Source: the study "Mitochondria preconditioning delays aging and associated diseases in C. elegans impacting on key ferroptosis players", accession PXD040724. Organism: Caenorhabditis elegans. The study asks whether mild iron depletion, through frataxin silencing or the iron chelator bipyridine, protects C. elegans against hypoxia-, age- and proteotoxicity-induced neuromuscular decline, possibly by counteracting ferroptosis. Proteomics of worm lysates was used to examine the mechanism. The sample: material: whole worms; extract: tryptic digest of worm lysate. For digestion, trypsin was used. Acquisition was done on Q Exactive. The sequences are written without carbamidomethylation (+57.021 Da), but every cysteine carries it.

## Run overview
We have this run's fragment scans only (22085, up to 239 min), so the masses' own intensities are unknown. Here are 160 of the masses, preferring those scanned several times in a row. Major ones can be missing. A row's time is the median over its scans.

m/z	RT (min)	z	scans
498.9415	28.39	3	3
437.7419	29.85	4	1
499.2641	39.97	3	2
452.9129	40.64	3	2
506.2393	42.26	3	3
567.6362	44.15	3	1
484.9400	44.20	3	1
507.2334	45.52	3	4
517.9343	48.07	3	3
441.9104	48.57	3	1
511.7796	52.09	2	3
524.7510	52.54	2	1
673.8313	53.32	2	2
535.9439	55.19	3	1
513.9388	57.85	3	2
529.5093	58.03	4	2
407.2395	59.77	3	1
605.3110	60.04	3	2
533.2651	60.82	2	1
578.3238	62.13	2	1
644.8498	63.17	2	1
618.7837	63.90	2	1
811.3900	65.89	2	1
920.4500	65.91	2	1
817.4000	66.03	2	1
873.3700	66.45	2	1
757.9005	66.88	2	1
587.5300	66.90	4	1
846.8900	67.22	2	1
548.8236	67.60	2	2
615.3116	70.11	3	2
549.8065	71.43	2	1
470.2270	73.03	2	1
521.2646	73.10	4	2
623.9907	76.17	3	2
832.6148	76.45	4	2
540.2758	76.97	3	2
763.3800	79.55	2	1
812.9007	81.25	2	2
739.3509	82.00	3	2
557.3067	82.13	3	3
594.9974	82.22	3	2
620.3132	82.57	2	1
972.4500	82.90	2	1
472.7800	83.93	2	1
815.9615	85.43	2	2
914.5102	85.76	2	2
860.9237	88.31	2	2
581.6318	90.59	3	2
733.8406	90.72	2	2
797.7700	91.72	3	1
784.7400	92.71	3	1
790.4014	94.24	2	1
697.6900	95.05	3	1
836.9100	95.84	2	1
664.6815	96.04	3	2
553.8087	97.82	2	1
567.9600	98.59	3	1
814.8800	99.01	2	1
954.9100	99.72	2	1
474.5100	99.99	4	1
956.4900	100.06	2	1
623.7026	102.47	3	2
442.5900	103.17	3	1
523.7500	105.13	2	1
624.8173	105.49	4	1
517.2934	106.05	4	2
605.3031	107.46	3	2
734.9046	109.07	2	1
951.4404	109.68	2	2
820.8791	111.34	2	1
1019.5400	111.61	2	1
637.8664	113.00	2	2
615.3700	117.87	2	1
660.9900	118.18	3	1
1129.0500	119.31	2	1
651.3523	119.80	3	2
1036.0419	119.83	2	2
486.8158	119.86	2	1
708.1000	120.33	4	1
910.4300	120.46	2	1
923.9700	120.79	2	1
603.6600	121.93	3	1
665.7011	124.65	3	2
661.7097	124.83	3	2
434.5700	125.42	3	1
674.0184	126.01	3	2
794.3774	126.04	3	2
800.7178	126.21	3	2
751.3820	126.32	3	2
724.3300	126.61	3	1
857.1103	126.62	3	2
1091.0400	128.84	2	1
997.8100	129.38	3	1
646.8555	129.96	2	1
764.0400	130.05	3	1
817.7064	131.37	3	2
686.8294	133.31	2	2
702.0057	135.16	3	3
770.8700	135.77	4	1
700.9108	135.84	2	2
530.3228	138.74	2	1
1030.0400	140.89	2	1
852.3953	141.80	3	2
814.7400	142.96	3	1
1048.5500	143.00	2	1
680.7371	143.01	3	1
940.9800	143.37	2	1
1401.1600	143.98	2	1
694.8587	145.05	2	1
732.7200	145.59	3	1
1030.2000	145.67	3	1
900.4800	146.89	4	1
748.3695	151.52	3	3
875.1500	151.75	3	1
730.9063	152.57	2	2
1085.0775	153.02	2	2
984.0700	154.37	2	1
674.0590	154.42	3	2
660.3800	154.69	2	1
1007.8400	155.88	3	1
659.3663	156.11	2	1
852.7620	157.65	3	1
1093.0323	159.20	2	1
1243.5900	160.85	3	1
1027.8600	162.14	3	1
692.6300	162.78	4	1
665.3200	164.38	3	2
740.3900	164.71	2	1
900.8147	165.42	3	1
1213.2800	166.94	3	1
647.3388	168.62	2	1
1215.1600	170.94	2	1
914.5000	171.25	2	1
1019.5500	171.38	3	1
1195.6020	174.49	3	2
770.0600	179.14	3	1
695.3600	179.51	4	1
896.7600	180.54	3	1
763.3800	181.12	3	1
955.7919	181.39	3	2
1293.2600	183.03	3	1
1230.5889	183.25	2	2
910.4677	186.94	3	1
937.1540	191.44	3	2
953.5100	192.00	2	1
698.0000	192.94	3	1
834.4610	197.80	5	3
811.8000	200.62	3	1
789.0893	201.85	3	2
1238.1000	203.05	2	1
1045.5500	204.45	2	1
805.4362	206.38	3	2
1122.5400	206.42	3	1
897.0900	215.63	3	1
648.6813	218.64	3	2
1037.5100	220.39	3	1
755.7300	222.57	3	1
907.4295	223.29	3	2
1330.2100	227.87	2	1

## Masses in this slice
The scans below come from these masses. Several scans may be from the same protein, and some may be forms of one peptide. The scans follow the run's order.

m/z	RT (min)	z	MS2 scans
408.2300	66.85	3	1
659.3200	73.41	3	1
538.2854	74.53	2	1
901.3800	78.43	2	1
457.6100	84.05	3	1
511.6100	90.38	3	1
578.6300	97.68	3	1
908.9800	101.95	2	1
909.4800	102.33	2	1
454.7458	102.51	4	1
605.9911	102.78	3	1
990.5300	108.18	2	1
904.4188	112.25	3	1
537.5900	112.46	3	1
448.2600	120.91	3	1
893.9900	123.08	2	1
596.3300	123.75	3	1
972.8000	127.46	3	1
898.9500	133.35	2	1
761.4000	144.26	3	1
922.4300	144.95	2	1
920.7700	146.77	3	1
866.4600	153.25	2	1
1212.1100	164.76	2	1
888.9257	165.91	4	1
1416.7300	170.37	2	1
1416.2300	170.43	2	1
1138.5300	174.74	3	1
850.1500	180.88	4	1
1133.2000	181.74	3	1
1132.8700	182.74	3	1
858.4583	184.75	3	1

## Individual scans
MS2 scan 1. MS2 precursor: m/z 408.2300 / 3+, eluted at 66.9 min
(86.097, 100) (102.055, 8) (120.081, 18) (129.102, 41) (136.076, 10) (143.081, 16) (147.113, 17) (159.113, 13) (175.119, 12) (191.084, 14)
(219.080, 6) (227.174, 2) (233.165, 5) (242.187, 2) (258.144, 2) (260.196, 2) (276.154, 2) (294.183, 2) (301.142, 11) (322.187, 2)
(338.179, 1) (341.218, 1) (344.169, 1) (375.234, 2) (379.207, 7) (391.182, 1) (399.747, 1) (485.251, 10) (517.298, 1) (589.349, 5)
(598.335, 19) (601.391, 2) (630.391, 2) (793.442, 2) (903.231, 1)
Interpreted peaks: none made
Call: no reliable match

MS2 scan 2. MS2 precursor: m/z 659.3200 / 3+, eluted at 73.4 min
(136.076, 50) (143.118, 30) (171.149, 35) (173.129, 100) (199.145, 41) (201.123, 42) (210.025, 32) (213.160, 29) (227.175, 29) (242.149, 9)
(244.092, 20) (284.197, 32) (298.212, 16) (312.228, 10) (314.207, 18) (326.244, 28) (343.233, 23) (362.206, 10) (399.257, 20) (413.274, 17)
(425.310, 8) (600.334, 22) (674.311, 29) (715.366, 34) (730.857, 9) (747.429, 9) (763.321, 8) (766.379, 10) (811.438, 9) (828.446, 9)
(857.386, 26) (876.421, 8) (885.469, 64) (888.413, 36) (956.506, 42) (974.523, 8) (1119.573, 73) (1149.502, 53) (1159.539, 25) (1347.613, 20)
Interpreted peaks: y7 at 811.44; y10 at 1159.54; y12 at 1347.61; y12²⁺ at 674.31; y13²⁺ at 730.86; y14²⁺ at 766.38; b2 at 201.12; a2 at 173.13; internal ALG at 242.15; internal GAD at 244.09
Call: TVGADALGMSTCHEVTVAR as its M+1 isotope (0.90)

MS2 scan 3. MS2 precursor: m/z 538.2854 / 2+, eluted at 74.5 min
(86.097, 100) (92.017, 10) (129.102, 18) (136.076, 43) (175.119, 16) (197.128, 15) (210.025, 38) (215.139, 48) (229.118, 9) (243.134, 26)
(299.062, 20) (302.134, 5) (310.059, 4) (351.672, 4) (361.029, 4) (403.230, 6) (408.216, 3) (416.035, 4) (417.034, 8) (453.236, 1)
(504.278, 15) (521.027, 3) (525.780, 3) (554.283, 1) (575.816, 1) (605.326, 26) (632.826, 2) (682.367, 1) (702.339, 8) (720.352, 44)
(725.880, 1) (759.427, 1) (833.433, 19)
Interpreted peaks: y1 at 175.12; y3 at 403.23; y4 at 504.28; y5 at 605.33; y6 at 720.35; y7 at 833.43; b2 at 243.13; y6-H2O at 702.34; y6-H2O²⁺ at 351.67; y7-H2O²⁺ at 408.22; b4-H2O at 453.24; b5-H2O at 554.28; a2 at 215.14; internal ID at 229.12; imm. L/I at 86.10
Call: ELIDTTLDR (0.55); alternatively EIIDTTLDR (0.40)
Mass alone cannot separate the I and L versions.

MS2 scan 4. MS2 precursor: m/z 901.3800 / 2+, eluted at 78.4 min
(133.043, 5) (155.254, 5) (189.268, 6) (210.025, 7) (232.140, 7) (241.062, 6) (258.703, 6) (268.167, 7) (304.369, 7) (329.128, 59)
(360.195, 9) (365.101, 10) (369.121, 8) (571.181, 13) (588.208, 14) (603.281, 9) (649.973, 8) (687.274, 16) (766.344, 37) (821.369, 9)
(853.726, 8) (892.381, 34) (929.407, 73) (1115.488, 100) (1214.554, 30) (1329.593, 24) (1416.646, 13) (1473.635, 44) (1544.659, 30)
Interpreted peaks: y2 at 232.14; y3 at 360.20; y5 at 603.28; y6 at 766.34; y7 at 929.41; y8 at 1115.49; y9 at 1214.55; y10 at 1329.59; y12 at 1473.64; y13 at 1544.66; y14²⁺ at 821.37; b3 at 329.13; b6 at 588.21; b7 at 687.27; a1 at 133.04; precursor-H2O²⁺ at 892.38
Call: CPAGSDVWYYNEQGR (0.99)

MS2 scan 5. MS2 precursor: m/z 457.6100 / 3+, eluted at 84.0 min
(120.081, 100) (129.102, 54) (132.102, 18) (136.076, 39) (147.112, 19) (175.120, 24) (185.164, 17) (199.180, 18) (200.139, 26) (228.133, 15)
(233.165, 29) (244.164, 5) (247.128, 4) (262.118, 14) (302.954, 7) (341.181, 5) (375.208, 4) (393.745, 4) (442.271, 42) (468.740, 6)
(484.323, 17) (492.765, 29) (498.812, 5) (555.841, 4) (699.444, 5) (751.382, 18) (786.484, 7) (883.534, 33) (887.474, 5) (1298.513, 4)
Interpreted peaks: y1 at 175.12; y4 at 484.32; y6 at 699.44; y7 at 786.48; y7²⁺ at 393.75; y8 at 883.53; y8²⁺ at 442.27; y9²⁺ at 498.81; y10²⁺ at 555.84; b3 at 375.21; a2 at 233.17; internal NL-CO at 200.14; internal NL at 228.13; internal FN at 262.12; imm. F at 120.08
Call: LFNLPSSKPVLR (0.99)

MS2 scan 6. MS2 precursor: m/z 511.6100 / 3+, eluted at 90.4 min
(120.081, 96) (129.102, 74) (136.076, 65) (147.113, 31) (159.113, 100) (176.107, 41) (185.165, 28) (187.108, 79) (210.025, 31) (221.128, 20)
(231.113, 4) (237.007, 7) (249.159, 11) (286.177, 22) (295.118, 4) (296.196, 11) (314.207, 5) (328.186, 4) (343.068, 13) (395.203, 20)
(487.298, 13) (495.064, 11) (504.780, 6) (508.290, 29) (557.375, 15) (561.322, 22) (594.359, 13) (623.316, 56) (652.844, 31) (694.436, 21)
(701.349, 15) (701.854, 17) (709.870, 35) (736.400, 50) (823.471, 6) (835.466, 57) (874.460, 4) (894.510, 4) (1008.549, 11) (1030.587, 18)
Interpreted peaks: y5 at 557.38; y6 at 694.44; y7 at 823.47; y8 at 894.51; y9 at 1008.55; y9²⁺ at 504.78; y10²⁺ at 561.32; b11²⁺ at 623.32; b2-H2O at 231.11; a2 at 221.13; imm. F at 120.08; imm. Y at 136.08
Call: FTYLNAEHGLVIR (0.99)

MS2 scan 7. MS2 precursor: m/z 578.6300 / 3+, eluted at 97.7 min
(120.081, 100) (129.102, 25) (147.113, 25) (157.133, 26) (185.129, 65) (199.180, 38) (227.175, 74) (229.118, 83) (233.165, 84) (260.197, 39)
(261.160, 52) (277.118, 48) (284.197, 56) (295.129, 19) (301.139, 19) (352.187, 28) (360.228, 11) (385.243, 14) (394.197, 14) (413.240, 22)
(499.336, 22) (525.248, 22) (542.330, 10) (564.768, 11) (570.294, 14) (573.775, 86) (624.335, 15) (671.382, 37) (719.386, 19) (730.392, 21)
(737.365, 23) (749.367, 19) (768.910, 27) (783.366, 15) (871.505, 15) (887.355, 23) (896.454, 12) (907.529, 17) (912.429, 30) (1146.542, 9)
Interpreted peaks: y1 at 147.11; y2 at 260.20; y7 at 749.37; y8 at 912.43; y9²⁺ at 525.25; y10 at 1146.54; y10²⁺ at 573.78; y13²⁺ at 737.37; b2 at 261.16; b3 at 360.23; y1-H2O at 129.10; y10-H2O²⁺ at 564.77; a2 at 233.17; imm. F at 120.08
Call: FLVLDPHYTGSEDIK (0.99)

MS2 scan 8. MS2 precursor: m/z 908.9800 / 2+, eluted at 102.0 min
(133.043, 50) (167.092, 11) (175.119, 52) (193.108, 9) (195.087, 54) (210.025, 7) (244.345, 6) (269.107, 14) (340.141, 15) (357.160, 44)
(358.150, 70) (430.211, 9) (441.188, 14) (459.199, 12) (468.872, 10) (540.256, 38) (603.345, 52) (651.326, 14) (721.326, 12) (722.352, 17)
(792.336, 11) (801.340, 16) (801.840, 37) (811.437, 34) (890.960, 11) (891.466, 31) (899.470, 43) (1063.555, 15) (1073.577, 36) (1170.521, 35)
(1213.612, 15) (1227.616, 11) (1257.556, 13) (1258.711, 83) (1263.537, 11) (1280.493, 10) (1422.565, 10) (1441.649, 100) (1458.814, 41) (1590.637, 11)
Interpreted peaks: y1 at 175.12; y5 at 603.35; y9 at 1073.58; y11 at 1258.71; y13 at 1458.81; y14²⁺ at 811.44; b2 at 195.09; b3 at 358.15; b4 at 459.20; b11 at 1213.61; b3-H2O at 340.14; b4-H2O at 441.19; b5-H2O at 540.26; a2 at 167.09; precursor-H2O²⁺ at 899.47
Call: GHYTVGKELIDTVLDR as its M+1 isotope (0.90)

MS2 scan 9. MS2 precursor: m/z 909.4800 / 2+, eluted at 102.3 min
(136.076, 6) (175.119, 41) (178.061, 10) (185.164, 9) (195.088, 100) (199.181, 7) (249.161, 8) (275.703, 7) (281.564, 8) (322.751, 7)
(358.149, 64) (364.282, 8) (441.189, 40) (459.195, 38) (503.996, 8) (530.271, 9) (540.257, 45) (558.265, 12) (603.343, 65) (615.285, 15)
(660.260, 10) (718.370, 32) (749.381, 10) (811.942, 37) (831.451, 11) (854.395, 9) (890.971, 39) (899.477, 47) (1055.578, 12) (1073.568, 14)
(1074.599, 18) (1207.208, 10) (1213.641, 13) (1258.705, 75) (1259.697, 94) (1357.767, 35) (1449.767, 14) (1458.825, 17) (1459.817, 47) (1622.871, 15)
Interpreted peaks: y1 at 175.12; b2 at 195.09; b3 at 358.15; b4 at 459.20; b5 at 558.27; b6 at 615.29; b4-H2O at 441.19; b5-H2O at 540.26; a5 at 530.27; imm. Y at 136.08
Call: GHYTVGKELIDTTLDR (0.50); alternatively GHYTVGKEIIDTTLDR (0.35)
Mass alone cannot separate the I and L versions.

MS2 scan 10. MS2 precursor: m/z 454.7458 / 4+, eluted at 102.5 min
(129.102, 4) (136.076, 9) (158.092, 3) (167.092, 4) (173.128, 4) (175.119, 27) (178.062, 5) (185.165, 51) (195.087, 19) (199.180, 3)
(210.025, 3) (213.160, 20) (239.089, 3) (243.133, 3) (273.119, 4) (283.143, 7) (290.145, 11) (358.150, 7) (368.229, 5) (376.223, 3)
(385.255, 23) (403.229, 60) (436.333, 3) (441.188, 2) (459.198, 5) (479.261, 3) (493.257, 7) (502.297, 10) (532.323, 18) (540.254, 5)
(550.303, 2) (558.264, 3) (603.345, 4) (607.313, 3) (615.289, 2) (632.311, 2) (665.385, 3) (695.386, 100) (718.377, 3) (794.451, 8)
Interpreted peaks: y1 at 175.12; y2 at 290.15; y3 at 403.23; y4 at 502.30; y5 at 603.35; y6 at 718.38; b2 at 195.09; b3 at 358.15; b4 at 459.20; b5 at 558.26; b6 at 615.29; b9²⁺ at 493.26; b11²⁺ at 607.31; y1-NH3 at 158.09; y2-NH3 at 273.12; b4-H2O at 441.19; b5-H2O at 540.25; a2 at 167.09; internal VL-CO at 185.17; internal VL at 213.16; internal EL at 243.13; imm. Y at 136.08
Call: GHYTVGKELIDTVLDR (0.99)

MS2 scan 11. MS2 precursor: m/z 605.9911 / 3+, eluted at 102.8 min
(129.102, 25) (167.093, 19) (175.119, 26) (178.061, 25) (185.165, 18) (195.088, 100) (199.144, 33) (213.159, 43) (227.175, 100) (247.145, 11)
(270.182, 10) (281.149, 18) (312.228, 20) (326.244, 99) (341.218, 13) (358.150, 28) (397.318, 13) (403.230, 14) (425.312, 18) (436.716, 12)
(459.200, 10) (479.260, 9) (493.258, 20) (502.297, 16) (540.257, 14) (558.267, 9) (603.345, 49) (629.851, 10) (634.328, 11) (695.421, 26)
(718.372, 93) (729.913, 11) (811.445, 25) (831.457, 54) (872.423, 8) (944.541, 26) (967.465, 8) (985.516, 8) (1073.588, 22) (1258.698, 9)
The same neutral mass as scan 10, at another charge and at about the same time. The peaks in common include scan 10's b4, b5, b9²⁺, y1, y3, y4, y5 and y6.
Interpreted peaks: y1 at 175.12; y3 at 403.23; y4 at 502.30; y5 at 603.35; y6 at 718.37; y7 at 831.46; y8 at 944.54; y9 at 1073.59; y11 at 1258.70; y11²⁺ at 629.85; y13²⁺ at 729.91; y14²⁺ at 811.45; b2 at 195.09; b3 at 358.15; b4 at 459.20; b5 at 558.27; b8 at 872.42; b8²⁺ at 436.72; b9 at 985.52; b9²⁺ at 493.26; b5-H2O at 540.26; a2 at 167.09; internal VL-CO at 185.17; internal VL at 213.16; internal LI at 227.18
Call: GHYTVGKELIDTVLDR (0.99)

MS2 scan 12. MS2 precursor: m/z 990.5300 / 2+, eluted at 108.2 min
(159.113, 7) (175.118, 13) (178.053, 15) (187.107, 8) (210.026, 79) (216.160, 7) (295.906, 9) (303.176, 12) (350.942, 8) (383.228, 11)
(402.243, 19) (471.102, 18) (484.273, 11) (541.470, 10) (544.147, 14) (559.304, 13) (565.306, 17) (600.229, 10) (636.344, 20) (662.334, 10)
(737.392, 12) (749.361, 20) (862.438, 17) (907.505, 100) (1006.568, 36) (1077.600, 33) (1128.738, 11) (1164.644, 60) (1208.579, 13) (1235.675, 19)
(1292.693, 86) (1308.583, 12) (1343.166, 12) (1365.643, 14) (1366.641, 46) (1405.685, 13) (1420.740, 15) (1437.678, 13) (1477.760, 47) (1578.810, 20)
Interpreted peaks: none made
Call: no confident match

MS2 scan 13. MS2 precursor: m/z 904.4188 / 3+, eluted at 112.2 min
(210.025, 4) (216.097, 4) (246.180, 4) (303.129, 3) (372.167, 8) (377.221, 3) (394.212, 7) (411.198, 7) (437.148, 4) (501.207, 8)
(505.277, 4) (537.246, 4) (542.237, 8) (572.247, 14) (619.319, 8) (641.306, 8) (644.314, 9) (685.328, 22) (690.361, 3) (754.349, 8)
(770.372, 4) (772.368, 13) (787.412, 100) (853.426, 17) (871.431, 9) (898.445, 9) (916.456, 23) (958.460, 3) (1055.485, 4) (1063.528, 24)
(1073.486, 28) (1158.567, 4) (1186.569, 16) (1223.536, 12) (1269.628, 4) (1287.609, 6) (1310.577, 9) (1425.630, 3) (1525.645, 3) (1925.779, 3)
Interpreted peaks: y2 at 246.18; y3 at 377.22; y4 at 505.28; y5 at 619.32; y6 at 690.36; y7 at 787.41; y7²⁺ at 394.21; y8 at 916.46; y9 at 1063.53; y10 at 1223.54; y11 at 1310.58; b3 at 372.17; b4 at 501.21; b5 at 572.25; b6 at 685.33; b7 at 772.37; b8 at 871.43; b9 at 958.46; b10 at 1073.49; b10²⁺ at 537.25; b11 at 1186.57; b12 at 1287.61; b12²⁺ at 644.31; y7-NH3 at 770.37; y8-H2O at 898.45; b7-H2O at 754.35; b8-H2O at 853.43; b10-H2O at 1055.49; b12-H2O at 1269.63; internal TN at 216.10; internal TNS at 303.13; internal PANQ at 411.20; internal CFE at 437.15; internal PANQM at 542.24; internal PANQMV at 641.31
Call: AYHEALSVSDITNSCFEPANQMVK (0.99)

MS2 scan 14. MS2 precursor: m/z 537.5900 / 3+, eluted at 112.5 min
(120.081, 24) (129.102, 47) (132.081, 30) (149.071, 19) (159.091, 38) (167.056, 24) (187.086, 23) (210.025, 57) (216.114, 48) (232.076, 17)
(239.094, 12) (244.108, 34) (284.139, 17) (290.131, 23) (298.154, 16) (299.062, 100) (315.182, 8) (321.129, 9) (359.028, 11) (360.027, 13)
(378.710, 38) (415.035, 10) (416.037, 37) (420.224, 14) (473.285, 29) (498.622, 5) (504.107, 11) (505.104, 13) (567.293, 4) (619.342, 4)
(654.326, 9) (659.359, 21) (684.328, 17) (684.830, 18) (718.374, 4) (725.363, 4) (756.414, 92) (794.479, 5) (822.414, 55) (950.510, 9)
Interpreted peaks: y3 at 420.22; y4 at 567.29; y5 at 654.33; y6 at 725.36; y7 at 822.41; y8 at 950.51; y11²⁺ at 684.33; b2 at 244.11; y1-H2O at 129.10; a2 at 216.11; imm. F at 120.08; imm. W at 159.09; y11²⁺+i at 684.83
Call: GWCAWKPASFWSK (0.99)

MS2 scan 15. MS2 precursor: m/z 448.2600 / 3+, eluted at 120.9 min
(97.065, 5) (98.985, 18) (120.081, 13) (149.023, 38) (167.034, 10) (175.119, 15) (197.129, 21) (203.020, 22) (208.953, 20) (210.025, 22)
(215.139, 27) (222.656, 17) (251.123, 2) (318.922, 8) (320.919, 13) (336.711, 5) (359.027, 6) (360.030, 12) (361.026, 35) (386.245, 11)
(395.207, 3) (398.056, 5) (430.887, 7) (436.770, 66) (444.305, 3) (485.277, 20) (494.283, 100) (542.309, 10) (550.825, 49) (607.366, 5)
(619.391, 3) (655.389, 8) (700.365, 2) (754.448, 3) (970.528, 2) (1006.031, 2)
Interpreted peaks: y1 at 175.12; y3 at 444.31; y3²⁺ at 222.66; y5²⁺ at 336.71; y6²⁺ at 386.25; y7²⁺ at 436.77; y8²⁺ at 494.28; y9²⁺ at 550.83; y10²⁺ at 607.37; y4-NH3 at 542.31; y5-NH3 at 655.39; y8-NH3 at 970.53; y8-H2O²⁺ at 485.28; a2 at 215.14
Call: ELIDTVLDRIR (0.99)

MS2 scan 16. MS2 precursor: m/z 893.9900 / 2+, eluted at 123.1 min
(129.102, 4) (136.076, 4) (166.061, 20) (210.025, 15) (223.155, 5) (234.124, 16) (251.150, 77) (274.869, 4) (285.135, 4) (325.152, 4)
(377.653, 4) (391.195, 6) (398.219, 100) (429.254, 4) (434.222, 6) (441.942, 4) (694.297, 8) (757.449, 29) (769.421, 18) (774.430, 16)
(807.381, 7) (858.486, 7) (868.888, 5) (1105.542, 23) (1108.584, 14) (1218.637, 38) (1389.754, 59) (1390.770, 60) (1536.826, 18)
Interpreted peaks: y4 at 434.22; y7 at 757.45; y8 at 858.49; y10 at 1108.58; y13 at 1389.75; y14 at 1536.83; b2 at 251.15; b3 at 398.22; y1-H2O at 129.10; a2 at 223.16; internal HF at 285.14; imm. Y at 136.08
Call: IHFPLASYTPLISAEK (0.90)

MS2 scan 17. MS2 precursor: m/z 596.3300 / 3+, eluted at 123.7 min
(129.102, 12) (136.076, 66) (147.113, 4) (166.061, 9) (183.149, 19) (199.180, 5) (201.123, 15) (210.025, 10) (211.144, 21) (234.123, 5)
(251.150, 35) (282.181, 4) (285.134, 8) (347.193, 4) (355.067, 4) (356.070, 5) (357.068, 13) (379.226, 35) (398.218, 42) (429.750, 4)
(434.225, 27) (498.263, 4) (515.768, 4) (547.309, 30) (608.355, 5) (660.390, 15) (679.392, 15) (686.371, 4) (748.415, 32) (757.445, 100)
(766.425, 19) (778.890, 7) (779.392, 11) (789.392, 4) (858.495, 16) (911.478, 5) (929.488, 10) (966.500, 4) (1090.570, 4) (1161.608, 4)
Same neutral mass as scan 16, at another charge. Recurring here: scan 16's b2, b3, y4, y7 and y8.
Interpreted peaks: y1 at 147.11; y3 at 347.19; y4 at 434.23; y5 at 547.31; y6 at 660.39; y7 at 757.45; y7²⁺ at 379.23; y8 at 858.50; y8²⁺ at 429.75; b2 at 251.15; b3 at 398.22; b5 at 608.36; b6 at 679.39; b7 at 766.43; b8 at 929.49; b9²⁺ at 515.77; y1-H2O at 129.10; y10-H2O at 1090.57; y11-H2O at 1161.61; b7-H2O at 748.42; b8-H2O at 911.48; internal PL-CO at 183.15; internal IS at 201.12; internal PL at 211.14; internal PLA at 282.18; internal HF at 285.13; imm. Y at 136.08
Call: IHFPLASYTPLISAEK (0.99)

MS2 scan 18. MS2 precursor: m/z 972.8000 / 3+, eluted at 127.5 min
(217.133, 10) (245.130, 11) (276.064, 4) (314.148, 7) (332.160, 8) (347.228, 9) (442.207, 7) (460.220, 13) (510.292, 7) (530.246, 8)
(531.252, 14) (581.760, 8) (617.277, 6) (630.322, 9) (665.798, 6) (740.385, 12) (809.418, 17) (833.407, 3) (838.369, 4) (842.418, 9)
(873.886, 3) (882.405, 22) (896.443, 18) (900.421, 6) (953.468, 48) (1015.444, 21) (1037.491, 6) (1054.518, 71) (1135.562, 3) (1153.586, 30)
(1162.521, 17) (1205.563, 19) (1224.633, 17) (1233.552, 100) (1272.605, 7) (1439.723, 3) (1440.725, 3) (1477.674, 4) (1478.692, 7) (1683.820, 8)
Interpreted peaks: y3 at 347.23; y4 at 510.29; y7 at 809.42; y8 at 896.44; y9 at 953.47; y10 at 1054.52; y11 at 1153.59; y12 at 1224.63; y14 at 1439.72; y16 at 1683.82; y16²⁺ at 842.42; b4 at 530.25; b6 at 740.39; b7 at 900.42; b8 at 1015.44; b9 at 1162.52; b9²⁺ at 581.76; b10 at 1233.55; b10²⁺ at 617.28; b11²⁺ at 665.80; b12 at 1477.67; b15²⁺ at 882.41; y10-NH3 at 1037.49; y11-H2O at 1135.56; y16-H2O²⁺ at 833.41; b7-NH3²⁺ at 442.21; b14-NH3²⁺ at 838.37; b15-NH3²⁺ at 873.89; a10 at 1205.56; internal PF-CO at 217.13; internal PF at 245.13; internal CD at 276.06; internal PFS-H2O at 314.15; internal PFS at 332.16; internal PFSQ at 460.22; internal PFSQA at 531.25; internal PFSQAV at 630.32; y14+i at 1440.73
Call: RVNCPLCDFAPFSQAVTGSGNQYSIK (0.99)

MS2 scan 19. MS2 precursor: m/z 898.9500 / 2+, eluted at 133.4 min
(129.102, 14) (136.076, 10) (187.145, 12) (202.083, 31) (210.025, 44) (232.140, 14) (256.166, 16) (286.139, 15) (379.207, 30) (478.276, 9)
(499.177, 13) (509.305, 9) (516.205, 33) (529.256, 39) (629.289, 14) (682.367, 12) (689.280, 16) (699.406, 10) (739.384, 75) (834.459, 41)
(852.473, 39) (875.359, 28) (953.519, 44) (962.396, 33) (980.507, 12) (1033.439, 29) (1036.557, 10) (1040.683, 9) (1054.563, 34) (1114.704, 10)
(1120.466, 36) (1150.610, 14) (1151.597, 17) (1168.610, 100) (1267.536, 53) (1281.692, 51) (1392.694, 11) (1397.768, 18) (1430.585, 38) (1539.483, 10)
Interpreted peaks: y2 at 232.14; y3 at 379.21; y4 at 478.28; y6 at 682.37; y7 at 739.38; y8 at 852.47; y9 at 953.52; y10 at 1054.56; y11 at 1168.61; y12 at 1281.69; b2 at 202.08; b5 at 516.21; b6 at 629.29; y10-H2O at 1036.56; y11-H2O at 1150.61; b5-NH3 at 499.18
Call: SNANEINTTIGGFVFGR (0.99)

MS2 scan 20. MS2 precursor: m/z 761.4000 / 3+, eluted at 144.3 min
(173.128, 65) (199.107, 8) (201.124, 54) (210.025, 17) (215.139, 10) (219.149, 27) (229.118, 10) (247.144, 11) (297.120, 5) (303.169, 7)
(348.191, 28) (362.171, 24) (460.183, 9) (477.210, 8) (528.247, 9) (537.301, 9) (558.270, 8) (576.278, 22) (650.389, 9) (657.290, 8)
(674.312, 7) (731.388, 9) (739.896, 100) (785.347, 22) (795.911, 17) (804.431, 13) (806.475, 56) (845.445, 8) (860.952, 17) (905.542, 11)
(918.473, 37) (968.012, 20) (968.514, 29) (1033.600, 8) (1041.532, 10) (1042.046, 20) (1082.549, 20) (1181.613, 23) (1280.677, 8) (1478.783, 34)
Interpreted peaks: y9 at 1082.55; y10 at 1181.61; y11 at 1280.68; y13 at 1478.78; y13²⁺ at 739.90; y15²⁺ at 860.95; y16²⁺ at 918.47; y17²⁺ at 968.01; y18²⁺ at 1041.53; b2 at 201.12; b3 at 348.19; y13-NH3²⁺ at 731.39; y14-NH3²⁺ at 795.91; a2 at 173.13; internal PT at 199.11; internal FV-CO at 219.15; internal DL at 229.12; internal FV at 247.14; internal FVD at 362.17; y17²⁺+i at 968.51
Call: SIFVDLEPTVVDEIRTGTYK (0.90)

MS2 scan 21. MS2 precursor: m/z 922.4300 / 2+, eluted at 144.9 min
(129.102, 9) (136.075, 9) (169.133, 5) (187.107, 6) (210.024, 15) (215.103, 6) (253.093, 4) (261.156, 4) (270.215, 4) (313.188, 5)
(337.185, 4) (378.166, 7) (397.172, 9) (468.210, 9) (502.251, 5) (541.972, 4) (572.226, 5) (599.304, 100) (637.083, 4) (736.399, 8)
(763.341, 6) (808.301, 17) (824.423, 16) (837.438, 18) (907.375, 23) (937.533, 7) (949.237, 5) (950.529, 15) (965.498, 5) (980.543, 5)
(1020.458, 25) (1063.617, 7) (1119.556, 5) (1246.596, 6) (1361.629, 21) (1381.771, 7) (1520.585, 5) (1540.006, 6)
Interpreted peaks: y5 at 502.25; y6 at 599.30; y8 at 824.42; b2 at 253.09; b6 at 808.30; b7 at 907.38; b8 at 1020.46; internal PPSD at 397.17; internal PPSDA at 468.21; imm. Y at 136.08
Call: DHFYNMVLPQPPSDAI (0.90)

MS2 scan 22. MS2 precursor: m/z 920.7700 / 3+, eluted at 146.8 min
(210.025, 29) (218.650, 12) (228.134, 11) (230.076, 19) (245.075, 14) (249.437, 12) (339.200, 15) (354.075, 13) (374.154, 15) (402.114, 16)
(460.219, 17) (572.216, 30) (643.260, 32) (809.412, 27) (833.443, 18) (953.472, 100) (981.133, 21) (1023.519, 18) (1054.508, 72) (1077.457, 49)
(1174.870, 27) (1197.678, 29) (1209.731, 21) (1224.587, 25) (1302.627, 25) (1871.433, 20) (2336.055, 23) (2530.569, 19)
Compared with scan 18, this peptide measures about 156.09 Da lighter. Recurring here: scan 18's y7, y9 and y10. Moved by the same mass: that scan's b4 to 374.15 (b3 here), b10 to 1077.46 (b9 here).
Interpreted peaks: y7 at 809.41; y9 at 953.47; y10 at 1054.51; b3 at 374.15; b9 at 1077.46; internal PFSQ at 460.22
Call: VNCPLCDFAPFSQAVTGSGNQYSIK (0.60)

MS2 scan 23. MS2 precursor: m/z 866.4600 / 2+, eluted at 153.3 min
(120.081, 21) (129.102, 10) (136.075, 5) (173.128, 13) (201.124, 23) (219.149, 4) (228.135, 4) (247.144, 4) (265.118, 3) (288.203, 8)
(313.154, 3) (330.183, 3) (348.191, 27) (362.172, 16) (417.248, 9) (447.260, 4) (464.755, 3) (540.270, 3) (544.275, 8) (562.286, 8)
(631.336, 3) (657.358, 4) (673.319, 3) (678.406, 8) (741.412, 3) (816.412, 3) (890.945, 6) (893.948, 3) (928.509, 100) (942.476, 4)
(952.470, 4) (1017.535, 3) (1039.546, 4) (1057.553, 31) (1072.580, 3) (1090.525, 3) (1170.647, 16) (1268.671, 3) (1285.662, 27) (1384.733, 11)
Compared with scan 20, the neutral mass is about 550.27 Da lighter. Recurring here: that scan's b2 and b3. Moved by the same mass, divided by the ion's charge: scan 20's y10 to 631.34 (y5 here), y13 to 928.51 (y8 here), y13²⁺ to 464.76 (y8²⁺ here).
Interpreted peaks: y2 at 288.20; y3 at 417.25; y5 at 631.34; y8 at 928.51; y8²⁺ at 464.76; y9 at 1057.55; y11 at 1285.66; y12 at 1384.73; b2 at 201.12; b3 at 348.19; b4 at 447.26; b5 at 562.29; y9-H2O at 1039.55; b3-H2O at 330.18; b5-H2O at 544.28; b6-H2O at 657.36; a2 at 173.13; internal FV-CO at 219.15; internal FV at 247.14; internal FVD at 362.17; imm. F at 120.08
Call: SIFVDLEPTVVDEIR (0.99)

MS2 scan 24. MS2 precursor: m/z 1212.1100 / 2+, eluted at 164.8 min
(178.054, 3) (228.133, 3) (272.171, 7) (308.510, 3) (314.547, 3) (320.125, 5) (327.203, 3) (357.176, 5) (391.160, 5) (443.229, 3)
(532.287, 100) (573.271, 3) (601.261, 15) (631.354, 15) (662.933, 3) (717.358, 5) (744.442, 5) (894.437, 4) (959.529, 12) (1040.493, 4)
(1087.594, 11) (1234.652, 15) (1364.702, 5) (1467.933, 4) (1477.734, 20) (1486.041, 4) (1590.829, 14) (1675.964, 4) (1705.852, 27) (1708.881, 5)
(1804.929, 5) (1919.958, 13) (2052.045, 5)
Interpreted peaks: y2 at 272.17; y4 at 532.29; y5 at 631.35; y6 at 744.44; y8 at 959.53; y9 at 1087.59; y10 at 1234.65; y12 at 1477.73; y13 at 1590.83; y14 at 1705.85; y15 at 1804.93; b3 at 320.13; b4 at 391.16; b7 at 717.36; y15-NH3²⁺ at 894.44; b6-NH3 at 601.26; internal LN at 228.13; internal LNV at 327.20; internal LNE at 357.18
Call: FDGALNVDLNEFQTNLVPYPR as its M+1 isotope (0.90)

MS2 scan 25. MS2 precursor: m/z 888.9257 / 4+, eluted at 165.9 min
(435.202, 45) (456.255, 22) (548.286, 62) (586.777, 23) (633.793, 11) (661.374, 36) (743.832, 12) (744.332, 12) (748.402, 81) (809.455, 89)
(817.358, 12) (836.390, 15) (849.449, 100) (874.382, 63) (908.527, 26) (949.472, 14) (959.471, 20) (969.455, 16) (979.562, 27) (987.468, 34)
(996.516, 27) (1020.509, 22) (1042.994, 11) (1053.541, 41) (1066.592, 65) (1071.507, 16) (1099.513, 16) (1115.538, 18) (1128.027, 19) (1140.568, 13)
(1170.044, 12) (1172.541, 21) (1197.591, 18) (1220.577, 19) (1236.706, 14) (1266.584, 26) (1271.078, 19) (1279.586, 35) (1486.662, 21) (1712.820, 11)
Interpreted peaks: y3 at 435.20; y4 at 548.29; y5 at 661.37; y6 at 748.40; y7 at 849.45; y8 at 996.52; y9 at 1053.54; y10 at 1140.57; y11 at 1197.59; b4 at 456.26; b7 at 817.36; b8 at 874.38; b9 at 987.47; b11 at 1172.54; b11²⁺ at 586.78; b15 at 1712.82; b20²⁺ at 1099.51; b21²⁺ at 1128.03; b9-H2O at 969.46; b22-NH3²⁺ at 1170.04; a9 at 959.47
Call: RLADNCSGLQGFFVFHSFGGGTGSGFTSLLMER (0.99)

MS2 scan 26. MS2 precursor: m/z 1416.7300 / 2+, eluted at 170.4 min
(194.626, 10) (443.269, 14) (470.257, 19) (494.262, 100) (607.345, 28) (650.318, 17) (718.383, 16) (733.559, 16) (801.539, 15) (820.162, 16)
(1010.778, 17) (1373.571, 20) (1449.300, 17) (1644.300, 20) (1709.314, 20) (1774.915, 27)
Interpreted peaks: y4 at 494.26; y5 at 607.35; y17 at 1774.92; b5 at 470.26
Call: ADLGIICGSGLGPIGDTVQDATILPYSK as its M+1 isotope (0.60)

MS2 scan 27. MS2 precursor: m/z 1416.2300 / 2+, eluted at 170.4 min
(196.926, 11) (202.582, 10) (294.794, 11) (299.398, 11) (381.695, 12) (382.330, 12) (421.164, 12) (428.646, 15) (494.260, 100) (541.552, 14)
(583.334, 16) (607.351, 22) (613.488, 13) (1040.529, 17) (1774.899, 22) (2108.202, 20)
Interpreted peaks: y4 at 494.26; y5 at 607.35; y17 at 1774.90; b6 at 583.33
Call: ADLGIICGSGLGPIGDTVQDATILPYSK (0.60)

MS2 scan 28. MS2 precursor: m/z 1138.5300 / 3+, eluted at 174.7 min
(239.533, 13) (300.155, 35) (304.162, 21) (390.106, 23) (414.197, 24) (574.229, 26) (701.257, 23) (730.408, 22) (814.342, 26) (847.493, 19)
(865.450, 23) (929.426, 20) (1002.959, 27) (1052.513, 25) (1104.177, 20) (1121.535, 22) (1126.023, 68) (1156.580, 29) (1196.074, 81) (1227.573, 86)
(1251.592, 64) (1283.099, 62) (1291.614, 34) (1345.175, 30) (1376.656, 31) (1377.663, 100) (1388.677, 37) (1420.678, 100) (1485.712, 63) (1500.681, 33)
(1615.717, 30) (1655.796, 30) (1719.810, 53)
Interpreted peaks: y2 at 304.16; y7 at 865.45; y10 at 1156.58; y15 at 1485.71; y17 at 1719.81; y23²⁺ at 1227.57; y24²⁺ at 1291.61; y26²⁺ at 1376.66; b3 at 300.16; b4 at 414.20; b5 at 574.23; y9-NH3 at 1052.51; y16-NH3 at 1615.72; y17-CH4SO at 1655.80; y24-NH3²⁺ at 1283.10; b7-NH3 at 701.26; b8-NH3 at 814.34; internal DNC at 390.11
Call: LADNCSGLQGFFVFHSFGGGTGSGFTSLLM[+15.9949]ER as its M+1 isotope (0.85)

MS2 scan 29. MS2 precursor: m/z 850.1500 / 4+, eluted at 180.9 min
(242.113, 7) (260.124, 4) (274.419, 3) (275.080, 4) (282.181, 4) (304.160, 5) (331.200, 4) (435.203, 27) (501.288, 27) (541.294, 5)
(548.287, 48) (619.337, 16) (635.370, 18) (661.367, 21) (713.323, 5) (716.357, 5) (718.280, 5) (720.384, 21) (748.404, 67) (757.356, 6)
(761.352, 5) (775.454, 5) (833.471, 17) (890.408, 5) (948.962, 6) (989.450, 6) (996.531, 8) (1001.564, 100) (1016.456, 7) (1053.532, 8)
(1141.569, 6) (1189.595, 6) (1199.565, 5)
Interpreted peaks: y2 at 304.16; y3 at 435.20; y4 at 548.29; y5 at 661.37; y6 at 748.40; y8 at 996.53; y9 at 1053.53; b7 at 718.28; b10 at 1016.46; internal NC at 275.08
Call: LADNCSGLQGFFVFHSFGGGTGSGFTSLLMER as its M+1 isotope (0.85)

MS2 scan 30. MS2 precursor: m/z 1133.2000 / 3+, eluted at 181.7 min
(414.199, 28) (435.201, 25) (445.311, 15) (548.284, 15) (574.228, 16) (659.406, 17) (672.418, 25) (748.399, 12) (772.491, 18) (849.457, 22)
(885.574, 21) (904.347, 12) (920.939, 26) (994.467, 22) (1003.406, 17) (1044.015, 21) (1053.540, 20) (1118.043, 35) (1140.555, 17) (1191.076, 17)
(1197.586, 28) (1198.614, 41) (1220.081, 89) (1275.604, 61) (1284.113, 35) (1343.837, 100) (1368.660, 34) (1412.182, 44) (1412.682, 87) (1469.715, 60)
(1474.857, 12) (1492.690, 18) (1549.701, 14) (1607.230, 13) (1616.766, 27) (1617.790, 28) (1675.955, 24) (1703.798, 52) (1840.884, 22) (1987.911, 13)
Interpreted peaks: y3 at 435.20; y4 at 548.28; y6 at 748.40; y7 at 849.46; y9 at 1053.54; y10 at 1140.56; y11 at 1197.59; y14 at 1412.68; y15 at 1469.72; y16 at 1616.77; y17 at 1703.80; y18 at 1840.88; y18²⁺ at 920.94; y19 at 1987.91; y19²⁺ at 994.47; y20²⁺ at 1044.02; y22²⁺ at 1191.08; y26²⁺ at 1368.66; y27²⁺ at 1412.18; b4 at 414.20; b5 at 574.23
Call: LADNCSGLQGFFVFHSFGGGTGSGFTSLLMER as its M+1 isotope (0.80); alternatively LADNCSGLQ[+0.9840]GFFVFHSFGGGTGSGFTSLLMER (0.05)
The 1 Da shift has two readings: isotope or deamidation.

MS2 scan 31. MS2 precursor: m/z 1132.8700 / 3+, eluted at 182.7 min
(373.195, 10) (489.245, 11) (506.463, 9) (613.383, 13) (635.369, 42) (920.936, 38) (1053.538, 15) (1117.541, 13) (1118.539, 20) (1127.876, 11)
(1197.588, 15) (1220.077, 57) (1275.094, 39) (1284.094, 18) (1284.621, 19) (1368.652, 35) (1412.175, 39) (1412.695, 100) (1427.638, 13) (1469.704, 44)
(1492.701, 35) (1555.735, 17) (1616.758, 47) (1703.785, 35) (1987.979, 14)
Interpreted peaks: y9 at 1053.54; y11 at 1197.59; y14 at 1412.70; y15 at 1469.70; y16 at 1616.76; y17 at 1703.79; y18²⁺ at 920.94; y21²⁺ at 1117.54; y26²⁺ at 1368.65; y27²⁺ at 1412.18; y24-NH3²⁺ at 1275.09
Call: LADNCSGLQGFFVFHSFGGGTGSGFTSLLMER (0.90)

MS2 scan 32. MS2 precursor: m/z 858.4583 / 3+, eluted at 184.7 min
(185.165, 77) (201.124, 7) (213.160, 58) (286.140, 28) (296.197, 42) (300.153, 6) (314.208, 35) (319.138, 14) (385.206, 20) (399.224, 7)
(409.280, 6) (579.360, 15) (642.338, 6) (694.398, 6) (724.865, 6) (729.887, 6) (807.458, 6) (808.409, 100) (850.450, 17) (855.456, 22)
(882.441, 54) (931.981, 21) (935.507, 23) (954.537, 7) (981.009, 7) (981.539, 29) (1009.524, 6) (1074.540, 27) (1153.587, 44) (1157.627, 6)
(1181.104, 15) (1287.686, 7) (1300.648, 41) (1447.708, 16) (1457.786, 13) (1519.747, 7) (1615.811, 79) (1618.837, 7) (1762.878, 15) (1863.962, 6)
Interpreted peaks: y4 at 579.36; y5 at 694.40; y6 at 807.46; y8 at 981.54; y10 at 1153.59; y11 at 1300.65; y12 at 1447.71; y14 at 1615.81; y14²⁺ at 808.41; y15 at 1762.88; y17²⁺ at 981.01; y21²⁺ at 1181.10; b2 at 213.16; b3 at 314.21; b3-H2O at 296.20; b4-H2O at 409.28; a2 at 185.17; internal VT at 201.12; internal GEV at 286.14; internal IGE at 300.15; internal GEVV at 385.21; internal IGEV at 399.22
Call: LVTIGEVVFPAFFGDSSLDLYKR (0.99)

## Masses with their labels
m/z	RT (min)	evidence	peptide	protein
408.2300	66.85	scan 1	not assigned	-
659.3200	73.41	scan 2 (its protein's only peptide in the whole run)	TVGADALGMSTCHEVTVAR as its M+1 isotope	pnp-1 (rests on one peptide)
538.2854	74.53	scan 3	ELIDTTLDR (I or L uncertain)	a variant or close relative of tba-2
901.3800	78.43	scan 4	CPAGSDVWYYNEQGR	C6 domain-containing protein (A5A8P5)
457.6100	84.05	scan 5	LFNLPSSKPVLR	odr-8
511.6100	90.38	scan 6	FTYLNAEHGLVIR	odr-8
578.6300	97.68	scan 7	FLVLDPHYTGSEDIK	odr-8
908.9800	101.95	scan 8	GHYTVGKELIDTVLDR as its M+1 isotope	tba-2
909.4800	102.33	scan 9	GHYTVGKELIDTTLDR (I or L uncertain)	a variant or close relative of tba-2
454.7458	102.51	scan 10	GHYTVGKELIDTVLDR	tba-2
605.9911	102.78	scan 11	GHYTVGKELIDTVLDR	tba-2
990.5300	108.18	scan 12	not assigned	-
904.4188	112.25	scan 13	AYHEALSVSDITNSCFEPANQMVK	tba-2
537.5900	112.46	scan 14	GWCAWKPASFWSK	odr-8
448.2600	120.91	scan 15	ELIDTVLDRIR	tba-2
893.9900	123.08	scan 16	IHFPLASYTPLISAEK	a variant or close relative of tba-2
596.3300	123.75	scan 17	IHFPLASYTPLISAEK	a variant or close relative of tba-2
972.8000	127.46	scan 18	RVNCPLCDFAPFSQAVTGSGNQYSIK	C6 domain-containing protein (A5A8P5)
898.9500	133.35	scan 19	SNANEINTTIGGFVFGR	odr-8
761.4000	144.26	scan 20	SIFVDLEPTVVDEIRTGTYK	tba-2
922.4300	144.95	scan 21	DHFYNMVLPQPPSDAI	odr-8
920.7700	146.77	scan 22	VNCPLCDFAPFSQAVTGSGNQYSIK (uncertain)	C6 domain-containing protein (A5A8P5), if the peptide is right
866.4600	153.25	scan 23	SIFVDLEPTVVDEIR	tba-2
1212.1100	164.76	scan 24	FDGALNVDLNEFQTNLVPYPR as its M+1 isotope	tba-2 (or a close relative)
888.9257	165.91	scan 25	RLADNCSGLQGFFVFHSFGGGTGSGFTSLLMER	tba-2
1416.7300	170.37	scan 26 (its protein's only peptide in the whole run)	ADLGIICGSGLGPIGDTVQDATILPYSK as its M+1 isotope (uncertain)	pnp-1, if the peptide is right (rests on one peptide)
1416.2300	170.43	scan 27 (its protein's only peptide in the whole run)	ADLGIICGSGLGPIGDTVQDATILPYSK (uncertain)	pnp-1, if the peptide is right (rests on one peptide)
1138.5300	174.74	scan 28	LADNCSGLQGFFVFHSFGGGTGSGFTSLLM[+15.9949]ER as its M+1 isotope	tba-2
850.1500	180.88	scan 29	LADNCSGLQGFFVFHSFGGGTGSGFTSLLMER as its M+1 isotope	tba-2
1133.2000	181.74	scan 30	LADNCSGLQGFFVFHSFGGGTGSGFTSLLMER as its M+1 isotope (uncertain)	tba-2
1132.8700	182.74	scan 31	LADNCSGLQGFFVFHSFGGGTGSGFTSLLMER	tba-2
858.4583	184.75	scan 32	LVTIGEVVFPAFFGDSSLDLYKR	odr-8

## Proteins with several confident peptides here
- Scans 3, 8, 9, 10, 11, 13, 15, 16, 17, 20, 23, 24, 25, 28, 29, 30 and 31: 11 peptides of Tubulin alpha-2 chain (tba-2, P34690) or of its close relatives.
- Scans 4 and 18: 2 peptides of C6 domain-containing protein (CELE_Y47G6A.33, A5A8P5). These scans cover residues 31-71 of its 112 residues. Scan 22 may belong here too.
- Scans 5, 6, 7, 14, 19, 21 and 32: 7 peptides of Ufm1-specific protease (odr-8, Q94218). These scans cover residues 49-65, 187-199, 262-284, 350-361, 541-555 and 561-589 of its 589 residues.